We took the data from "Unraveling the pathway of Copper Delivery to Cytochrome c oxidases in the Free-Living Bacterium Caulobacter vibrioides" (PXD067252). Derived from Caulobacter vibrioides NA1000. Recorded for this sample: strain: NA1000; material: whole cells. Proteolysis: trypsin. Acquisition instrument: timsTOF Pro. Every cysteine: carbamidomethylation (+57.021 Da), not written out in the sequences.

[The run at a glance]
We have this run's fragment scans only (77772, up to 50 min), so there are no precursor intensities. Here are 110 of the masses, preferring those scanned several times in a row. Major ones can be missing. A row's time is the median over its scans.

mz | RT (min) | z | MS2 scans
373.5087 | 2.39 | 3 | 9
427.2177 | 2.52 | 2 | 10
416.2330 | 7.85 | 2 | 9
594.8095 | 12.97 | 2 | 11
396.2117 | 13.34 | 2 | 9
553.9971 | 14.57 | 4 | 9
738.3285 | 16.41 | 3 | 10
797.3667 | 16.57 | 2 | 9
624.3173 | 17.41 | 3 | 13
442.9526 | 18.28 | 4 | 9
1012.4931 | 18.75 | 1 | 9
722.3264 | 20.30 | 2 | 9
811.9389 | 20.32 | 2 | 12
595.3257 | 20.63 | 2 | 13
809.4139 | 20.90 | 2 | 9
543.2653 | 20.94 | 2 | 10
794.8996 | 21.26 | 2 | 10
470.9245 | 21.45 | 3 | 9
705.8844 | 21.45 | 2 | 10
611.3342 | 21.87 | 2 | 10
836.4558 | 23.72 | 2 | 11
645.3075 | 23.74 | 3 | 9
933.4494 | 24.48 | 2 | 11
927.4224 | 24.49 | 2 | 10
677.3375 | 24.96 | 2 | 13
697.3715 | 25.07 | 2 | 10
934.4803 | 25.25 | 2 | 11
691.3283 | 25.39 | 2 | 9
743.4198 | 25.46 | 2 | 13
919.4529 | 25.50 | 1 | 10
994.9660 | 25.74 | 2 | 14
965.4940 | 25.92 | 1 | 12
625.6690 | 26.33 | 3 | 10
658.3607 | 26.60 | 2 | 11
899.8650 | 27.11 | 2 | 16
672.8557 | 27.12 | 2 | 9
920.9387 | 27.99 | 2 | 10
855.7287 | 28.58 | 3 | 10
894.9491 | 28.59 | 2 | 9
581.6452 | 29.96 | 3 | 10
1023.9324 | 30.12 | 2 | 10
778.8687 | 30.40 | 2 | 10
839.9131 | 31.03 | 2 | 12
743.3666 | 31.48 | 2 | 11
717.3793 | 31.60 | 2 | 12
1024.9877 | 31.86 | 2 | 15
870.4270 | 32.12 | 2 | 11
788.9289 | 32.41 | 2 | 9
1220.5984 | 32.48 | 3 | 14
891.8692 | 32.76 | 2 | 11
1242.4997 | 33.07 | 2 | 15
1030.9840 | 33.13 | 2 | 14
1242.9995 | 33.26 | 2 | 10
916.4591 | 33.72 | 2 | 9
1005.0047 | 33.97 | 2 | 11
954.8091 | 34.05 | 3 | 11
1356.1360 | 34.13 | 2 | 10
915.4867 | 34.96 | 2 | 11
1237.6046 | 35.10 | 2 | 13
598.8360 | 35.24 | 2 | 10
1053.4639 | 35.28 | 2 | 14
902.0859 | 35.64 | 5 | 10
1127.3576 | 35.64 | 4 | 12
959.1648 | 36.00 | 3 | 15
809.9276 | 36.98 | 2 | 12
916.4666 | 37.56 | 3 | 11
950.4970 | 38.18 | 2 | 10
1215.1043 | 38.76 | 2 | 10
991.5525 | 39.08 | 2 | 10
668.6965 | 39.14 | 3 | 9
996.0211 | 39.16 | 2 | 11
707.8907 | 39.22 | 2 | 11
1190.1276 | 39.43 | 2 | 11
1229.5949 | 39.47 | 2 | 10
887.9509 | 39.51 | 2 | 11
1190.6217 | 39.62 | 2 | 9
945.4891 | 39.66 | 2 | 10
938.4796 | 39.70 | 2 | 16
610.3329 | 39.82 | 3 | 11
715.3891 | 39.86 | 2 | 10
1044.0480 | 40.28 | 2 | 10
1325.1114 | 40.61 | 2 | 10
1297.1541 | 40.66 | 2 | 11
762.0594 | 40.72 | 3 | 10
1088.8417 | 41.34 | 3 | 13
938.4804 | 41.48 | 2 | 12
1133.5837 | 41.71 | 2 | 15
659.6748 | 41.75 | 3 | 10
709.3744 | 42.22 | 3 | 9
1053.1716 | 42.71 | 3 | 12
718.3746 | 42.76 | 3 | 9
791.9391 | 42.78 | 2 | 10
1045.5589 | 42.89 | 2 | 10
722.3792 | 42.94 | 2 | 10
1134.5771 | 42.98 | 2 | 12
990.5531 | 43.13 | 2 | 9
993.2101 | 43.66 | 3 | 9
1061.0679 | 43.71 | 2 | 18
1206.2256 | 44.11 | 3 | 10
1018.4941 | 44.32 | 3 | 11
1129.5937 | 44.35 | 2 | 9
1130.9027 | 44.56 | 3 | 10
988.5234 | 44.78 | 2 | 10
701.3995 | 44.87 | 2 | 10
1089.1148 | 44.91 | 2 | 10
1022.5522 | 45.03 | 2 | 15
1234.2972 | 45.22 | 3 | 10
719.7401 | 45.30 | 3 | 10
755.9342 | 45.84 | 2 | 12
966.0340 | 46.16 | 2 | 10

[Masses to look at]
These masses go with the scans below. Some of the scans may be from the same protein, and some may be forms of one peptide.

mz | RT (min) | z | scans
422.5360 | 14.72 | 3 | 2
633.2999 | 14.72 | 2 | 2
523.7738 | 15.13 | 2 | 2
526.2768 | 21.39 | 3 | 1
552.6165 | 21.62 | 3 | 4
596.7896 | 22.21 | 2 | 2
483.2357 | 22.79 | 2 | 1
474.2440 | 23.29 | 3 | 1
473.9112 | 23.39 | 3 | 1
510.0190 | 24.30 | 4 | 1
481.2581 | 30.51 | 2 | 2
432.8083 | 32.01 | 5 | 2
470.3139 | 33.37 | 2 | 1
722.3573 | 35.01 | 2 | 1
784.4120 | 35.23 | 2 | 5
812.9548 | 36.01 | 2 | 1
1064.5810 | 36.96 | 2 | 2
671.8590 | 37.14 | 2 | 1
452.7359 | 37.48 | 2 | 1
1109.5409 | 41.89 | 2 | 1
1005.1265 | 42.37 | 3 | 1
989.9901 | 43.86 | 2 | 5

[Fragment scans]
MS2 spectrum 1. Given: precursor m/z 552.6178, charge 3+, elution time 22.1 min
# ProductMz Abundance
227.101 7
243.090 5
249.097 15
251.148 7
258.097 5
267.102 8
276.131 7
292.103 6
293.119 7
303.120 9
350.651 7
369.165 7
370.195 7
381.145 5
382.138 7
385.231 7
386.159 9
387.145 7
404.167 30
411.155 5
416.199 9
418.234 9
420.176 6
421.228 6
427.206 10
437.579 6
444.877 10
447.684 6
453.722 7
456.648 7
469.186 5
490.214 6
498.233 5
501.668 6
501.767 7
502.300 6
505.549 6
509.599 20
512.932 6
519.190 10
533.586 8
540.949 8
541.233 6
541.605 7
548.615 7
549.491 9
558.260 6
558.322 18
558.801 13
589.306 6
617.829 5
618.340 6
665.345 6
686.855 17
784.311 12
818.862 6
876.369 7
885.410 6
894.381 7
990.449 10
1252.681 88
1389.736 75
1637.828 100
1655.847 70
Labelled peaks: 501.77 = y8^2; 558.32 = y9^2 +L; 1252.68 = y10 +H; 418.23 = y10^3; 1389.74 = y11 +H; 404.17 = b3 +EHH; 541.23 = b4 +H; 558.26 = y4-NH3; 617.83 = y10-H2O^2; 618.34 = y10-NH3^2; 686.86 = y11-NH3^2; 249.10 = b2-H2O; 386.16 = b3-H2O; 1655.85 = p
Peptide call: EHHHLNSLIDRER (strong)
Protein: Metal-dependent hydrolase (CCNA_01406, A0A0H3C6G1)

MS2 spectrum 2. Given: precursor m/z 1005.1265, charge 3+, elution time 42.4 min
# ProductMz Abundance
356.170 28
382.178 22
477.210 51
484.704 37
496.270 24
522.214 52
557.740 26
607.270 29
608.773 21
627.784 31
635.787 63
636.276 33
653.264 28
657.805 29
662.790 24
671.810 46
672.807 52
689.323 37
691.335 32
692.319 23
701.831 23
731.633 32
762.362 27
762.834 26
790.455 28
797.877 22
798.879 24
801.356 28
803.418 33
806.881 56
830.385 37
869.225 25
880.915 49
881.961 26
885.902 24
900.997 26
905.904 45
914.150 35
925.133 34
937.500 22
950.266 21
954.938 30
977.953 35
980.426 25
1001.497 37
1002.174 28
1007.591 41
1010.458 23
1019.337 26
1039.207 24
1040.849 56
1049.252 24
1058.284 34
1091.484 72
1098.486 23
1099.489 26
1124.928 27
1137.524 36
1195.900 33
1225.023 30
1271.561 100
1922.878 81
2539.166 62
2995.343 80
Labelled peaks: 689.32 = y6; 1091.48 = y10; 627.78 = y11^2 +Y; 522.21 = b10^2; 557.74 = b11^2 +A; 607.27 = b12^2 +V; 635.79 = b13^2 +G; 806.88 = b17^2; 1922.88 = b19 +FY; 692.32 = y12-H2O^2; 484.70 = b9-H2O^2; 762.36 = b16-H2O^2; 797.88 = b17-H2O^2; 382.18 = internal AFY
Peptide call: DAHPM(ox)AVM(ox)TGAVGALSAFYSDSINVDDAR (strong)
Protein: Citrate synthase (CCNA_01983, A0A0H3C985)

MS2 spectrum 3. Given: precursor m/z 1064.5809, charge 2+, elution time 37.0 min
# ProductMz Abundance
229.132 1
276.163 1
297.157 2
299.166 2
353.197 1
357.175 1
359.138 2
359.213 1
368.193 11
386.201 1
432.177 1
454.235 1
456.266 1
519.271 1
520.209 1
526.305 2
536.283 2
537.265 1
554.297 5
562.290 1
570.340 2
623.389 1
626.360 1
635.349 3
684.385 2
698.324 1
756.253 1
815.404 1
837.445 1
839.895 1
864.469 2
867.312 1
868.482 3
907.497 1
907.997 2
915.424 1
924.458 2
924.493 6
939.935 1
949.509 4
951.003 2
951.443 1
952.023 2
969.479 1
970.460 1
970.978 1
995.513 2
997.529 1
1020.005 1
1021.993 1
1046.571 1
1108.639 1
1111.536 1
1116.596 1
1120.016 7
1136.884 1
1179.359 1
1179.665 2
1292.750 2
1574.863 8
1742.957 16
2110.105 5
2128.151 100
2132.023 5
Labelled peaks: 276.16 = y2 +TR; 626.36 = y6; 924.49 = y10; 995.51 = y11 +A; 1179.67 = y13 +AL; 1292.75 = y14 +I; 1574.86 = y17 +PGQ; 1742.96 = y19 +PA; 907.50 = y20^2 +A; 951.00 = y21^2 +S; 386.20 = b4; 554.30 = b6 +PA; 949.51 = b10; 297.16 = b3-H2O; 368.19 = b4-H2O; 536.28 = b6-H2O; 537.27 = b6-NH3; 1116.60 = b12-NH3; 2128.15 = p; 908.00 = y20^2 iso1
Peptide call: NLSAPAPGQIALAGPSGGPPVTR (strong)
Protein: Flagellar M-ring protein (fliF, Q04954)

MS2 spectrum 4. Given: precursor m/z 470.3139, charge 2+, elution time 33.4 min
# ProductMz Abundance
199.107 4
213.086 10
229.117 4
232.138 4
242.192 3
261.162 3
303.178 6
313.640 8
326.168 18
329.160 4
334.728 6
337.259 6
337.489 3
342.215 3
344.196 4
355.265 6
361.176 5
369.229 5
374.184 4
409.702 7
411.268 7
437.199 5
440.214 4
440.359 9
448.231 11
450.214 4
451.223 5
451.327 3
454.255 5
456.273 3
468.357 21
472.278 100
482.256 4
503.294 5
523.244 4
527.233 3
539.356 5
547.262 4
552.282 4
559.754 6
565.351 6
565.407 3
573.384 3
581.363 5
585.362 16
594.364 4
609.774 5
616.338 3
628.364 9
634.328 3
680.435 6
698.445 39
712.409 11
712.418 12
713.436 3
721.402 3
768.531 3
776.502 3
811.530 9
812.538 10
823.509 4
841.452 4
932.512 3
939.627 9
Labelled peaks: 472.28 = y4; 585.36 = y5 +I; 698.45 = y6 +L; 811.53 = y7 +I; 468.36 = b4; 565.41 = b5 +P; 680.44 = b6 +D; 337.26 = b3-H2O; 451.33 = b4-NH3; 776.50 = b7-NH3; 440.36 = a4; 939.63 = p; 213.09 = internal PD; 229.12 = internal DL
Peptide call: KILIPDLK (very strong)
Protein: Quinolinate synthase (nadA, B8H2F3)

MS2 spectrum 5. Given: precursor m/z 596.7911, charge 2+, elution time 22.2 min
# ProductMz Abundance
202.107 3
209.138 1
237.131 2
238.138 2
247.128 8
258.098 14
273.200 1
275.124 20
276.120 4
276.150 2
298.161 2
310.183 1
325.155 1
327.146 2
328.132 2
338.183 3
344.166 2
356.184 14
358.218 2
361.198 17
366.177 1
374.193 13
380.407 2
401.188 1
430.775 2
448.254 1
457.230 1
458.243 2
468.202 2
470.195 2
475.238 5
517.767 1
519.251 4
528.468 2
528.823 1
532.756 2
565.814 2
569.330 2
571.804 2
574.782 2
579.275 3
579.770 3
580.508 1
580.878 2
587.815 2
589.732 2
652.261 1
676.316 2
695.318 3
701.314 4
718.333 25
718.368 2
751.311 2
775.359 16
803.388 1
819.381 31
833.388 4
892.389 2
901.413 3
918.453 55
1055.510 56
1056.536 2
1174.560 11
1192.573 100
Labelled peaks: 361.20 = y2 +WR; 718.33 = y5 +PME; 819.38 = y6 +T; 918.45 = y7 +V; 1055.51 = y8 +H; 275.12 = b2 +HH; 374.19 = b3 +V; 475.24 = b4 +T; 401.19 = y6-H2O^2; 519.25 = y8-H2O^2; 356.18 = b3-H2O; 457.23 = b4-H2O; 247.13 = a2; 1192.57 = p; 338.18 = internal HVT
Peptide call: HHVTPMEWR (very strong)
Protein: Quinolinate synthase (nadA, B8H2F3)

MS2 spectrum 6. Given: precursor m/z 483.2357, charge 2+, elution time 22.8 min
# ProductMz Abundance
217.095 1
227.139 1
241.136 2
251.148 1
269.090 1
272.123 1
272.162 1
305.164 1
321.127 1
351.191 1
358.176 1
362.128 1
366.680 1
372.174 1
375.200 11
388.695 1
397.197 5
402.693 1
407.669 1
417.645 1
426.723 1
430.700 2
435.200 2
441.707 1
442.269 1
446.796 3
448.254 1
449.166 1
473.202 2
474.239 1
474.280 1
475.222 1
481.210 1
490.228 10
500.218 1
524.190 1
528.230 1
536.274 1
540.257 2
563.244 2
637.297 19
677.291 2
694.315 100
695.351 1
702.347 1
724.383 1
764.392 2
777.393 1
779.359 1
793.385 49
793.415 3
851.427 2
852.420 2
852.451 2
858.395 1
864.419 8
Labelled peaks: 375.20 = y3 +AER; 490.23 = y4 +D; 637.30 = y5 +F; 694.32 = y6 +G; 793.39 = y7 +V; 397.20 = y7^2; 864.42 = y8 +A; 272.16 = b3 +TAV; 358.18 = y3-NH3; 473.20 = y4-NH3; 677.29 = y6-NH3; 474.24 = p-H2O^2
Peptide call: TAVGFDAER (very strong)
Protein: Flagellar M-ring protein (fliF, Q04954)

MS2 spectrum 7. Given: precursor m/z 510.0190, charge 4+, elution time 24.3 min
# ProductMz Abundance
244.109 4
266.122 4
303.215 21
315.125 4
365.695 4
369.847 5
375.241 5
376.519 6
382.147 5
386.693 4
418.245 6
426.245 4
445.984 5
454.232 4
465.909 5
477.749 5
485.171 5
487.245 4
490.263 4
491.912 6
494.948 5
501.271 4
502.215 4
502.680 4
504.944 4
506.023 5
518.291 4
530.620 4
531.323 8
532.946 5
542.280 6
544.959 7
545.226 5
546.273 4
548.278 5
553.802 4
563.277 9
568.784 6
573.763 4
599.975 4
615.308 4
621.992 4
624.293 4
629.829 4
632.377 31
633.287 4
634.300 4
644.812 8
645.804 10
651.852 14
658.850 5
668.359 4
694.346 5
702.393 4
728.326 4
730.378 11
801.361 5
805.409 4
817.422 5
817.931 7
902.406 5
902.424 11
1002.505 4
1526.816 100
Labelled peaks: 303.22 = y2 +KR; 418.25 = y3 +D; 531.32 = y4 +L; 632.38 = y5 +T; 651.85 = y10^2; 544.96 = y14^3; 563.28 = b5; 644.81 = b11-H2O^2; 694.35 = b12-H2O^2
Peptide call: QLYTGATHRDYVTLDKR (strong)
Protein: Citrate synthase (CCNA_01983, A0A0H3C985)

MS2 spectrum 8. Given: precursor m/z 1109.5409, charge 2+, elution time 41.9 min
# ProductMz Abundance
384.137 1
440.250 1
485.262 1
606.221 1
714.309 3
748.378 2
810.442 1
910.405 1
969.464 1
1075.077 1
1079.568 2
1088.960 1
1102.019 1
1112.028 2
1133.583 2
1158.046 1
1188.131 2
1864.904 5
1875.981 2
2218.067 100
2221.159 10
Labelled peaks: 714.31 = b6; 2218.07 = p
Peptide call: FPQPEDQGLEEQGLLAGFDK (weak)
Protein: Flagellar M-ring protein (fliF, Q04954), if the peptide is right

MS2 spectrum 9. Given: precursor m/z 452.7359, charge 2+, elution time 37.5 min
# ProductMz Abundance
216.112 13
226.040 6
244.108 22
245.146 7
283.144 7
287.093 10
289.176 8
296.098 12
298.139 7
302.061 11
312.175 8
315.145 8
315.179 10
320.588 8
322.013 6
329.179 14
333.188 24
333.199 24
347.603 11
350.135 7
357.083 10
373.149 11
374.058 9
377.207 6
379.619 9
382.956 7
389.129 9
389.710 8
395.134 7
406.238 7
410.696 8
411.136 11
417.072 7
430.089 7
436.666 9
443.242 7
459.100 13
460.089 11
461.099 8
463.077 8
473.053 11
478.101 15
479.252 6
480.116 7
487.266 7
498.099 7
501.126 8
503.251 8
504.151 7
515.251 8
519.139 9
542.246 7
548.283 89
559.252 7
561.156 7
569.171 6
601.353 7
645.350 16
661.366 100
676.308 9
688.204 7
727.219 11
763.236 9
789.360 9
Labelled peaks: 333.19 = y2 +WK; 548.28 = y4 +SQ; 661.37 = y5 +I; 244.11 = b2 +GW; 315.18 = y2-H2O; 443.24 = y3-H2O; 216.11 = a2
Peptide call: GWISQWK (strong)
Protein: Citrate synthase (CCNA_01983, A0A0H3C985)

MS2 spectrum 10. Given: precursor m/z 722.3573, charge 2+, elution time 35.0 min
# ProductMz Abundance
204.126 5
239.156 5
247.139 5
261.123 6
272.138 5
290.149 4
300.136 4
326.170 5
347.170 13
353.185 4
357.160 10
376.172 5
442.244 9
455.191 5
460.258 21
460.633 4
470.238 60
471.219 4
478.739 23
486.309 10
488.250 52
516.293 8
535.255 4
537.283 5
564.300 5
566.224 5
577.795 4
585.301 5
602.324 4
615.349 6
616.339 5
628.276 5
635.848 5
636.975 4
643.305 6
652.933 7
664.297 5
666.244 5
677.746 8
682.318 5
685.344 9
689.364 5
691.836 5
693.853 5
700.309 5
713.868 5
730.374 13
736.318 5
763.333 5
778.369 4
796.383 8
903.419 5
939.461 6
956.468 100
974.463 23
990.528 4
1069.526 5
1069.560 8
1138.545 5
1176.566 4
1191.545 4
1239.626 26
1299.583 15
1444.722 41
Labelled peaks: 486.31 = y4; 615.35 = y5 +E; 730.37 = y6 +D; 956.47 = y8 +PE; 478.74 = y8^2; 1069.56 = y9 +L; 1239.63 = y11 +T(-h2o)S; 693.85 = y12^2 +F; 488.25 = b5; 585.30 = b6 +P; 685.34 = y12-NH3^2; 357.16 = b4-H2O; 470.24 = b5-H2O; 460.26 = a5
Peptide call: GFT(-h2o)SLPEDEPTLR (weak); else GFTS(-h2o)LPEDEPTLR (very weak)
The doubt is over which residue is modified.
Protein: Arginine N-succinyltransferase, beta chain (CCNA_01678, A0A0H3CA03)

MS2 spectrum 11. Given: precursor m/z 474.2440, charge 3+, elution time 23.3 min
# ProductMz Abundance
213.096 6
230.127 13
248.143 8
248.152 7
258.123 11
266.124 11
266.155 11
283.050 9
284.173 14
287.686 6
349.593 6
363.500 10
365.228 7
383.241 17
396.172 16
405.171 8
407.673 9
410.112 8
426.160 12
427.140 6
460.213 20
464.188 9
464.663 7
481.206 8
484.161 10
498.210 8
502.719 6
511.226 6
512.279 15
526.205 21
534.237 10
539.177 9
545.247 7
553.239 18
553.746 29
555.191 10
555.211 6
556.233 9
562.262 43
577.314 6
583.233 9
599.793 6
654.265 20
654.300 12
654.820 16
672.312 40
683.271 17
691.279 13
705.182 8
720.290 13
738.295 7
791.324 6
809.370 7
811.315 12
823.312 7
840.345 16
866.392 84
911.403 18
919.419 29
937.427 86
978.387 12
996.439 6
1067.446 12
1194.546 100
Labelled peaks: 284.17 = y2 +HK; 383.24 = y3 +V; 512.28 = y4 +E; 672.31 = y5 +C; 809.37 = y6 +H; 866.39 = y7 +G; 937.43 = y8 +A; 562.26 = y9^2 +W; 1194.55 = y10 +A; 365.23 = y3-H2O; 654.30 = y5-H2O; 919.42 = y8-H2O; 460.21 = y8-H2O^2; 553.75 = y9-NH3^2; 230.13 = internal AW-CO; 258.12 = internal AW; 266.12 = internal AGH; 427.14 = internal HCE; 484.16 = internal GHCE; 526.21 = internal HCEV
Peptide call: IIAWAGHCEVHK (very strong)
Protein: Quinolinate synthase (nadA, B8H2F3)

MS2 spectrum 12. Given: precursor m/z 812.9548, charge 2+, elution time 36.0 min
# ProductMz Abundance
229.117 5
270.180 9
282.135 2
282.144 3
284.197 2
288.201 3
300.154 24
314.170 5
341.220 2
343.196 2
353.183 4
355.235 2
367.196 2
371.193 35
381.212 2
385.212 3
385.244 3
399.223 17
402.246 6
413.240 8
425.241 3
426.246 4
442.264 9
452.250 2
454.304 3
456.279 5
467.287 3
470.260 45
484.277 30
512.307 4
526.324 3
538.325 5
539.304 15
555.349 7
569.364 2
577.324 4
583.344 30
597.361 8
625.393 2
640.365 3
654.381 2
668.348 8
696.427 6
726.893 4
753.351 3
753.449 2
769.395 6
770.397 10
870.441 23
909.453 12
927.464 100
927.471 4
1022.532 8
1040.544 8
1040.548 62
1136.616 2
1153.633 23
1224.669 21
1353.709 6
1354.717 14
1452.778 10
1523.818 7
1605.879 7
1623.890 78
Labelled peaks: none
Peptide call: unassigned
Seems to contain ions of: VAVEAILGTTEHNIR [z=2] - 270.18 = b3; 288.20 = y2; 399.22 = b4; 402.25 = y3; 470.26 = b5; 539.30 = y4; 583.34 = b6; 668.35 = y5; 696.43 = b7; 753.45 = b8; 769.40 = y6; 870.44 = y7; 927.46 = y8; 1040.55 = y9; 1153.63 = y10; 1224.67 = y11; 1353.71 = y12; 1452.78 = y13; 1523.82 = y14

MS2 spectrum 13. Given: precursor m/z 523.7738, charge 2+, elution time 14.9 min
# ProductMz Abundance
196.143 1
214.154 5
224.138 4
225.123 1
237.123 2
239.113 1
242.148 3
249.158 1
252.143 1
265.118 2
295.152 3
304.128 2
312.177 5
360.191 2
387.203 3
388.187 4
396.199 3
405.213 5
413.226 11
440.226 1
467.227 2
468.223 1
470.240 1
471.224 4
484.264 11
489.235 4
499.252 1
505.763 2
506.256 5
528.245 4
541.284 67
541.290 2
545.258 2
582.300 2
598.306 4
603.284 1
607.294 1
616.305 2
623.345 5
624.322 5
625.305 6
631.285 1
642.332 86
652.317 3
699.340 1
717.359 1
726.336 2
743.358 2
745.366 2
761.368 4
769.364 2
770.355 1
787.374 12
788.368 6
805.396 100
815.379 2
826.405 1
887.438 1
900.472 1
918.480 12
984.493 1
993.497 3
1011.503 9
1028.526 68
Labelled peaks: 312.18 = y2 +HR; 413.23 = y3 +T; 484.26 = y4 +A; 541.28 = y5 +G; 642.33 = y6 +T; 805.40 = y7 +Y; 918.48 = y8 +L; 242.15 = b2 +QL; 405.21 = b3 +Y; 506.26 = b4 +T; 295.15 = y2-NH3; 396.20 = y3-NH3; 624.32 = y6-H2O; 625.31 = y6-NH3; 788.37 = y7-NH3; 900.47 = y8-H2O; 224.14 = b2-H2O; 225.12 = b2-NH3; 387.20 = b3-H2O; 388.19 = b3-NH3; 489.24 = b4-NH3; 616.31 = b6-H2O; 717.36 = b7-H2O; 214.15 = a2; 237.12 = internal YT-CO; 239.11 = internal TH; 265.12 = internal YT
Peptide call: QLYTGATHR (very strong)
Protein: Citrate synthase (CCNA_01983, A0A0H3C985)

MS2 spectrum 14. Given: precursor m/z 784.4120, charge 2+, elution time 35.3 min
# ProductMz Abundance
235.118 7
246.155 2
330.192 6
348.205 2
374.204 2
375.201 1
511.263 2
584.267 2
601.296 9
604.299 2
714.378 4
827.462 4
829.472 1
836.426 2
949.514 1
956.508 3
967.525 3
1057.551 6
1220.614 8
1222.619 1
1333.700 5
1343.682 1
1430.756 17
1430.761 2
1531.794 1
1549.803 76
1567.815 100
Labelled peaks: 246.16 = y2 +AR; 375.20 = y3 +E; 601.30 = y5 +PE; 714.38 = y6 +L; 827.46 = y7 +L; 956.51 = y8 +E; 1057.55 = y9 +T; 1220.61 = y10 +Y; 1333.70 = y11 +I; 1430.76 = y12 +P; 235.12 = b2 +HP; 348.21 = b3 +I; 511.26 = b4 +Y; 967.53 = b8; 584.27 = y5-NH3; 330.19 = b3-H2O; 836.43 = b7-H2O; 949.51 = b8-H2O; 1567.82 = p; 374.20 = internal PIY; 604.30 = internal PIYTE
Peptide call: HPIYTELLPEEAR (very strong)
Protein: Arginine N-succinyltransferase, beta chain (CCNA_01678, A0A0H3CA03)

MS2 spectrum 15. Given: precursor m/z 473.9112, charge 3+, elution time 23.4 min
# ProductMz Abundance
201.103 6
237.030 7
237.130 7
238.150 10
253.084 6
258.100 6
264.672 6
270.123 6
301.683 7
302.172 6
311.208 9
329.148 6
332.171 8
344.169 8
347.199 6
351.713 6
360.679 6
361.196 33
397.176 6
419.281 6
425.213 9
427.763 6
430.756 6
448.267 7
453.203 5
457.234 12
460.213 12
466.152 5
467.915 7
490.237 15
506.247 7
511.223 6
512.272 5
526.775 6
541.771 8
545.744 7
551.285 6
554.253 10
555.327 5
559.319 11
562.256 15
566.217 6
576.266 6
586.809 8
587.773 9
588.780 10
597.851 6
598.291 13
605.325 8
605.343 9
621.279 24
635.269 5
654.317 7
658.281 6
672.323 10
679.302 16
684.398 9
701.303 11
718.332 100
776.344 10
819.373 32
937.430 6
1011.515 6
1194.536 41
Relative to scan 5, this peptide measures about 227.14 Da heavier. Recurring here: scan 5's y2, y5 and y6.
Labelled peaks: 361.20 = y2 +WR; 490.24 = y3 +E; 621.28 = y4 +M; 718.33 = y5 +P; 819.37 = y6 +T; 344.17 = y2-NH3; 701.30 = y5-NH3; 587.77 = y9-H2O^2; 684.40 = b6-H2O; 457.23 = b8-NH3^2; 467.92 = p-H2O^3
Peptide call: VKHHVTPMEWR (strong)
Protein: Quinolinate synthase (nadA, B8H2F3)

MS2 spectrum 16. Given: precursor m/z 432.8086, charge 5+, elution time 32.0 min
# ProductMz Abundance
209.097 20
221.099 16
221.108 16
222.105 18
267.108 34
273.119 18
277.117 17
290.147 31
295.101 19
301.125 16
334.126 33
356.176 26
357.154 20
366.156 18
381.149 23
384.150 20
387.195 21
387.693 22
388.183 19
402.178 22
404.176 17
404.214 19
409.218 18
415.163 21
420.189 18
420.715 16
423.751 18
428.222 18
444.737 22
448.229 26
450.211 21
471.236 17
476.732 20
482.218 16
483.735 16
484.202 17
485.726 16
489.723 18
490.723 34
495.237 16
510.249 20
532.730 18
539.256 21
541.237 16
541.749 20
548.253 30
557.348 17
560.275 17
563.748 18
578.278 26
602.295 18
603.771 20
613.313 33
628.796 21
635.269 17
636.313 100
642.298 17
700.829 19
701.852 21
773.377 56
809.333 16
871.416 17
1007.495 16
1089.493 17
Labelled peaks: 290.15 = y2 +DR; 636.31 = y5 +AQF; 773.38 = y6 +H; 387.20 = y6^2; 277.12 = b2 +FE; 273.12 = y2-NH3; 420.19 = y3-NH3; 548.25 = y4-NH3; 700.83 = y11-H2O^2; 563.75 = b9-NH3^2; 402.18 = internal TYH
Peptide call: FEHNITYHTMLHAQFDR (strong)
Protein: Citrate synthase (CCNA_01983, A0A0H3C985)

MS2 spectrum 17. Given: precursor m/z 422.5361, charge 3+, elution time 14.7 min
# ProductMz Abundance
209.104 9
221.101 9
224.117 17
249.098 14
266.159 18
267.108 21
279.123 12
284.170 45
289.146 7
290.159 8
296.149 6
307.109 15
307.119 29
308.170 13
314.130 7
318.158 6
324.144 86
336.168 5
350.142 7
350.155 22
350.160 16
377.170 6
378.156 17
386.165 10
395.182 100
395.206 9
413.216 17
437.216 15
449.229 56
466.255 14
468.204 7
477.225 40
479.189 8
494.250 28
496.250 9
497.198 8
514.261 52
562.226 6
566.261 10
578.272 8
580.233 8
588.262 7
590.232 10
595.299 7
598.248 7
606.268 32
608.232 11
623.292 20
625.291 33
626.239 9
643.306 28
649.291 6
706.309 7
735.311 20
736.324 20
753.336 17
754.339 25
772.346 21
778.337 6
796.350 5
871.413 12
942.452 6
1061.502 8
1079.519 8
Labelled peaks: 284.17 = y2 +HK; 413.22 = y3 +E; 514.26 = y4 +T; 643.31 = y5 +E; 772.35 = y6 +E; 871.41 = y7 +V; 942.45 = y8 +A; 1079.52 = y9 +H; 324.14 = b2 +WH; 395.18 = b3 +A; 494.25 = b4 +V; 623.29 = b5 +E; 266.16 = y2-H2O; 395.21 = y3-H2O; 496.25 = y4-H2O; 625.29 = y5-H2O; 754.34 = y6-H2O; 1061.50 = y9-H2O; 377.17 = b3-H2O; 296.15 = a2; 466.26 = a4; 595.30 = a5; 209.10 = internal HA; 249.10 = internal EH-H2O; 267.11 = internal EH; 308.17 = internal HAV; 437.22 = internal HAVE; 497.20 = internal ETEH
Peptide call: WHAVEETEHK (very strong)
Protein: Metal-dependent hydrolase (CCNA_01406, A0A0H3C6G1)

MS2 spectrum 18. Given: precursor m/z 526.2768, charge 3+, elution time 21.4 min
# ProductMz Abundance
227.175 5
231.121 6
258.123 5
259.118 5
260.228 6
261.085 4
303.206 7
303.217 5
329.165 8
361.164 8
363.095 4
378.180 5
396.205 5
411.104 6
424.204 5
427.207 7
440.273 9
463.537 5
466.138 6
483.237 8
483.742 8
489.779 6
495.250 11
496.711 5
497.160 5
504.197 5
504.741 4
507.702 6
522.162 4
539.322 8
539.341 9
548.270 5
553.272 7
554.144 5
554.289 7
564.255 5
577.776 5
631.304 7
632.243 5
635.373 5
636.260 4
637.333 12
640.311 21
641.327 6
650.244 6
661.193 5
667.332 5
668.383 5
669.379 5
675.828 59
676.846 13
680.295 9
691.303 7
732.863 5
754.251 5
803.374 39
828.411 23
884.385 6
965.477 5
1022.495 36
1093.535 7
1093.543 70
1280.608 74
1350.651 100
Compared with scan 11, the neutral mass is about 156.10 Da heavier. Moved by the same mass: scan 11's y2 to 440.27 (y3 here), y3 to 539.34 (y4 here), y4 to 668.38 (y5 here), y5 to 828.41 (y6 here), y6 to 965.48 (y7 here).
Labelled peaks: 303.22 = y2 +KR; 440.27 = y3 +H; 539.34 = y4 +V; 668.38 = y5 +E; 828.41 = y6 +C; 965.48 = y7 +H; 483.24 = y7^2; 1022.50 = y8 +G; 1093.54 = y9 +A; 640.31 = y10^2 +W; 427.21 = y10^3; 1350.65 = y11 +A; 675.83 = y11^2; 227.18 = b2 +II; 631.30 = y10-H2O^2; 483.74 = y7^2 iso1
Peptide call: IIAWAGHCEVHKR (very strong)
Protein: Quinolinate synthase (nadA, B8H2F3)

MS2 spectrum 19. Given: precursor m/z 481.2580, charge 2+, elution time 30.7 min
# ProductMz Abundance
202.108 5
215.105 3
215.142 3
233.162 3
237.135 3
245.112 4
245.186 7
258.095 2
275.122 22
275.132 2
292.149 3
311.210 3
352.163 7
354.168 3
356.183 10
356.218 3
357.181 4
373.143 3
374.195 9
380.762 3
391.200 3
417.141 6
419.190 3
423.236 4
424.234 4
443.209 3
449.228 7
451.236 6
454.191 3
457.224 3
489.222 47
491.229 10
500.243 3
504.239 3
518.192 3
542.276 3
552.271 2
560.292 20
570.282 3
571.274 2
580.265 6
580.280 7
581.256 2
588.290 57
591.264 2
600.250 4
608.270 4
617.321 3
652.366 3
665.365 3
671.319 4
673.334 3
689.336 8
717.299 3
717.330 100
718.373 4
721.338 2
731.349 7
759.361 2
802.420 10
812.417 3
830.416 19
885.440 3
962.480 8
Labelled peaks: 245.19 = y2 +LI; 275.12 = b2 +HH; 374.20 = b3 +V; 489.22 = b4 +D; 245.11 = b4^2; 588.29 = b5 +V; 717.33 = b6 +E; 830.42 = b7 +L; 356.22 = y3-H2O; 356.18 = b3-H2O; 570.28 = b5-H2O; 560.29 = a5; 689.34 = a6; 802.42 = a7; 215.11 = internal VD; 237.14 = internal HV; 352.16 = internal HVD
Peptide call: HHVDVELI (very strong)
Protein: Quinolinate synthase (nadA, B8H2F3)

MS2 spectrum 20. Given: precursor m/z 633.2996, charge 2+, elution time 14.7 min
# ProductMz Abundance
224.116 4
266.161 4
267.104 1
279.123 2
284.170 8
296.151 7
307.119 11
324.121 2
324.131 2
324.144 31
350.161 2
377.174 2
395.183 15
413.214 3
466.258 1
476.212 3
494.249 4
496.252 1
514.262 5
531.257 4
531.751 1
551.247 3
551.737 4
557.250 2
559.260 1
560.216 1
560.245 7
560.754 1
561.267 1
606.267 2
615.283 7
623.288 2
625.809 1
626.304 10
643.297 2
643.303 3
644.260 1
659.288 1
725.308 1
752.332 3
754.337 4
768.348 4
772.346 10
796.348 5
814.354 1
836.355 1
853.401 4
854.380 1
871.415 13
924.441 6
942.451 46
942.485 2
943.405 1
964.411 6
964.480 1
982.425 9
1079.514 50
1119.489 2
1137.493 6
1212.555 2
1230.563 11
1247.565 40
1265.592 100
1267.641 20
Same neutral mass as scan 17, at another charge and at about the same time. Shared peaks include that scan's y2, y3, y4, y5, y6, y7, y8 and y9.
Labelled peaks: 284.17 = y2 +HK; 413.21 = y3 +E; 514.26 = y4 +T; 643.30 = y5 +E; 772.35 = y6 +E; 871.42 = y7 +V; 942.45 = y8 +A; 1079.51 = y9 +H; 324.14 = b2 +WH; 395.18 = b3 +A; 494.25 = b4 +V; 623.29 = b5 +E; 752.33 = b6 +E; 982.43 = b8 +TE; 1119.49 = b9 +H; 560.25 = b9^2; 266.16 = y2-H2O; 496.25 = y4-H2O; 754.34 = y6-H2O; 853.40 = y7-H2O; 854.38 = y7-NH3; 924.44 = y8-H2O; 531.26 = y9-H2O^2; 531.75 = y9-NH3^2; 377.17 = b3-H2O; 964.41 = b8-H2O; 551.25 = b9-H2O^2; 296.15 = a2; 466.26 = a4; 1265.59 = p
Peptide call: WHAVEETEHK (very strong)
Protein: Metal-dependent hydrolase (CCNA_01406, A0A0H3C6G1)

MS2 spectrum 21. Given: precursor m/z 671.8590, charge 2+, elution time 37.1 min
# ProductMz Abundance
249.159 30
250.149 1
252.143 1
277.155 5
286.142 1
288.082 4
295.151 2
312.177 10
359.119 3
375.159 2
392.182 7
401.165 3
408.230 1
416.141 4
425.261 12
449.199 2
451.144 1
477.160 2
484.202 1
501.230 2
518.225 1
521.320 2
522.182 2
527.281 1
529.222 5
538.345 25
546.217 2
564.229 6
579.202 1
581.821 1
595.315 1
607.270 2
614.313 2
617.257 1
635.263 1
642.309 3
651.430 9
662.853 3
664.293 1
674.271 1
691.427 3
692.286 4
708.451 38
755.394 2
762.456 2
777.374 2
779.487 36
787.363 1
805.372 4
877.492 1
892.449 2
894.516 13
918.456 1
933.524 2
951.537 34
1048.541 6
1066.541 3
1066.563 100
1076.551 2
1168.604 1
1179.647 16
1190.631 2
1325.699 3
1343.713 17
Labelled peaks: 312.18 = y2 +HR; 425.26 = y3 +L; 538.35 = y4 +L; 651.43 = y5 +I; 708.45 = y6 +G; 779.49 = y7 +A; 894.52 = y8 +D; 951.54 = y9 +G; 1066.56 = y10 +D; 1179.65 = y11 +I; 277.16 = b2 +YI; 392.18 = b3 +D; 449.20 = b4 +G; 564.23 = b5 +D; 635.26 = b6 +A; 692.29 = b7 +G; 805.37 = b8 +I; 918.46 = b9 +L; 1168.60 = b11 +LH; 295.15 = y2-NH3; 408.23 = y3-NH3; 521.32 = y4-NH3; 691.43 = y6-NH3; 762.46 = y7-NH3; 877.49 = y8-NH3; 933.52 = y9-H2O; 546.22 = b5-H2O; 617.26 = b6-H2O; 674.27 = b7-H2O; 787.36 = b8-H2O; 249.16 = a2; 607.27 = a6; 664.29 = a7; 777.37 = a8; 662.85 = p-H2O^2; 286.14 = internal IDG; 288.08 = internal DGD; 359.12 = internal DGDA; 401.17 = internal IDGD
Peptide call: YIDGDAGILLHR (very strong)
Protein: Citrate synthase (CCNA_01983, A0A0H3C985)

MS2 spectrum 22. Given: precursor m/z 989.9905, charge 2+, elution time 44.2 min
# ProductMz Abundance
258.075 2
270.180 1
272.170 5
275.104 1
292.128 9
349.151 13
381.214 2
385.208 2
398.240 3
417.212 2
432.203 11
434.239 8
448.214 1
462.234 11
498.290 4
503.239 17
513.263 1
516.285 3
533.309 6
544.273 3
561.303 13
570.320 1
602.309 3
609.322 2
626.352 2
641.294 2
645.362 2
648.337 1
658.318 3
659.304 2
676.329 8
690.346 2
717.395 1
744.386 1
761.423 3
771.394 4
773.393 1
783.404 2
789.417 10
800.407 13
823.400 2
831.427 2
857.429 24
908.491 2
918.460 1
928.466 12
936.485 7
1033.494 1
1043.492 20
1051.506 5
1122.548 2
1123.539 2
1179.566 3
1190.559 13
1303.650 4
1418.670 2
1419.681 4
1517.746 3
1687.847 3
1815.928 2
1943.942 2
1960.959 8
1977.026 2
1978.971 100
Labelled peaks: 272.17 = y2 +PR; 432.20 = y3 +C; 503.24 = y4 +A; 602.31 = y5 +V; 800.41 = y7 +PT; 857.43 = y8 +G; 928.47 = y9 +A; 1043.49 = y10 +D; 1190.56 = y11 +F; 1303.65 = y12 +L; 1418.67 = y13 +D; 1517.75 = y14 +V; 1687.85 = y16 +GL; 292.13 = b2 +YQ; 349.15 = b3 +G; 462.23 = b4 +L; 561.30 = b5 +V; 676.33 = b6 +D; 789.42 = b7 +L; 936.49 = b8 +F; 1051.51 = b9 +D; 1122.55 = b10 +A; 1179.57 = b11 +G; 275.10 = b2-NH3; 544.27 = b5-NH3; 658.32 = b6-H2O; 659.30 = b6-NH3; 771.39 = b7-H2O; 1033.49 = b9-H2O; 434.24 = a4; 533.31 = a5; 648.34 = a6; 761.42 = a7; 908.49 = a8; 1978.97 = p; 270.18 = internal GLV; 385.21 = internal GLVD; 398.24 = internal QGLV
Peptide call: YQGLVDLFDAGPTVACPR (very strong)
Protein: Arginine N-succinyltransferase, beta chain (CCNA_01678, A0A0H3CA03)

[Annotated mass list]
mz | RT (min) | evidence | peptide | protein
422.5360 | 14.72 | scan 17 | WHAVEETEHK | Metal-dependent hydrolase (A0A0H3C6G1)
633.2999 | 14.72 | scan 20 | WHAVEETEHK | Metal-dependent hydrolase (A0A0H3C6G1)
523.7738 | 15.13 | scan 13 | QLYTGATHR | Citrate synthase (A0A0H3C985)
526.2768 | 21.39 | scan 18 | IIAWAGHCEVHKR | nadA
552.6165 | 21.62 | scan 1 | EHHHLNSLIDRER | Metal-dependent hydrolase (A0A0H3C6G1)
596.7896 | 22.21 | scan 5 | HHVTPMEWR | nadA
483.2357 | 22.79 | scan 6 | TAVGFDAER | fliF
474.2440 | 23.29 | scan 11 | IIAWAGHCEVHK | nadA
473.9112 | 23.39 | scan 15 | VKHHVTPMEWR | nadA
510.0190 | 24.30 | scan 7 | QLYTGATHRDYVTLDKR | Citrate synthase (A0A0H3C985)
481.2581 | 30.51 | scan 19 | HHVDVELI | nadA
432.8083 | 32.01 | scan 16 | FEHNITYHTMLHAQFDR | Citrate synthase (A0A0H3C985)
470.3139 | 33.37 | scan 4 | KILIPDLK | nadA
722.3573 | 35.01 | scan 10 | GFT(-h2o)SLPEDEPTLR (site uncertain) | Arginine N-succinyltransferase, beta chain (A0A0H3CA03)
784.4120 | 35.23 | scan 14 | HPIYTELLPEEAR | Arginine N-succinyltransferase, beta chain (A0A0H3CA03)
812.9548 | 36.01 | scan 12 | unassigned | -
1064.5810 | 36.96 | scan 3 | NLSAPAPGQIALAGPSGGPPVTR | fliF
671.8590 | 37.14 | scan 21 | YIDGDAGILLHR | Citrate synthase (A0A0H3C985)
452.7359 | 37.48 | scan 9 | GWISQWK | Citrate synthase (A0A0H3C985)
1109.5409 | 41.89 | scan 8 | FPQPEDQGLEEQGLLAGFDK (uncertain) | fliF, if the peptide is right
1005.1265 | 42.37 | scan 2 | DAHPM(ox)AVM(ox)TGAVGALSAFYSDSINVDDAR | Citrate synthase (A0A0H3C985)
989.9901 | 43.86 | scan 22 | YQGLVDLFDAGPTVACPR | Arginine N-succinyltransferase, beta chain (A0A0H3CA03)

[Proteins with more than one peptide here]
- Scans 1, 17 and 20: 2 peptides of Metal-dependent hydrolase (CCNA_01406, A0A0H3C6G1). These scans cover residues 90-102 and 165-174 of its 285 residues.
- Scans 2, 7, 9, 13, 16 and 21: 6 peptides of Citrate synthase (CCNA_01983, A0A0H3C985). These scans cover residues 58-69, 103-119, 127-155, 389-395 and 410-426 of its 426 residues.
- Scans 3 and 6: 2 peptides of Flagellar M-ring protein (fliF, Q04954). These scans cover residues 371-379 and 439-461 of its 536 residues. Scan 8 may belong here too.
- Scans 4, 5, 11, 15, 18 and 19: 6 peptides of Quinolinate synthase (nadA, B8H2F3). These scans cover residues 31-41, 117-124, 209-221 and 360-367 of its 367 residues.
- Scans 10, 14 and 22: 3 peptides of Arginine N-succinyltransferase, beta chain (CCNA_01678, A0A0H3CA03). These scans cover residues 25-37, 210-222 and 246-263 of its 334 residues.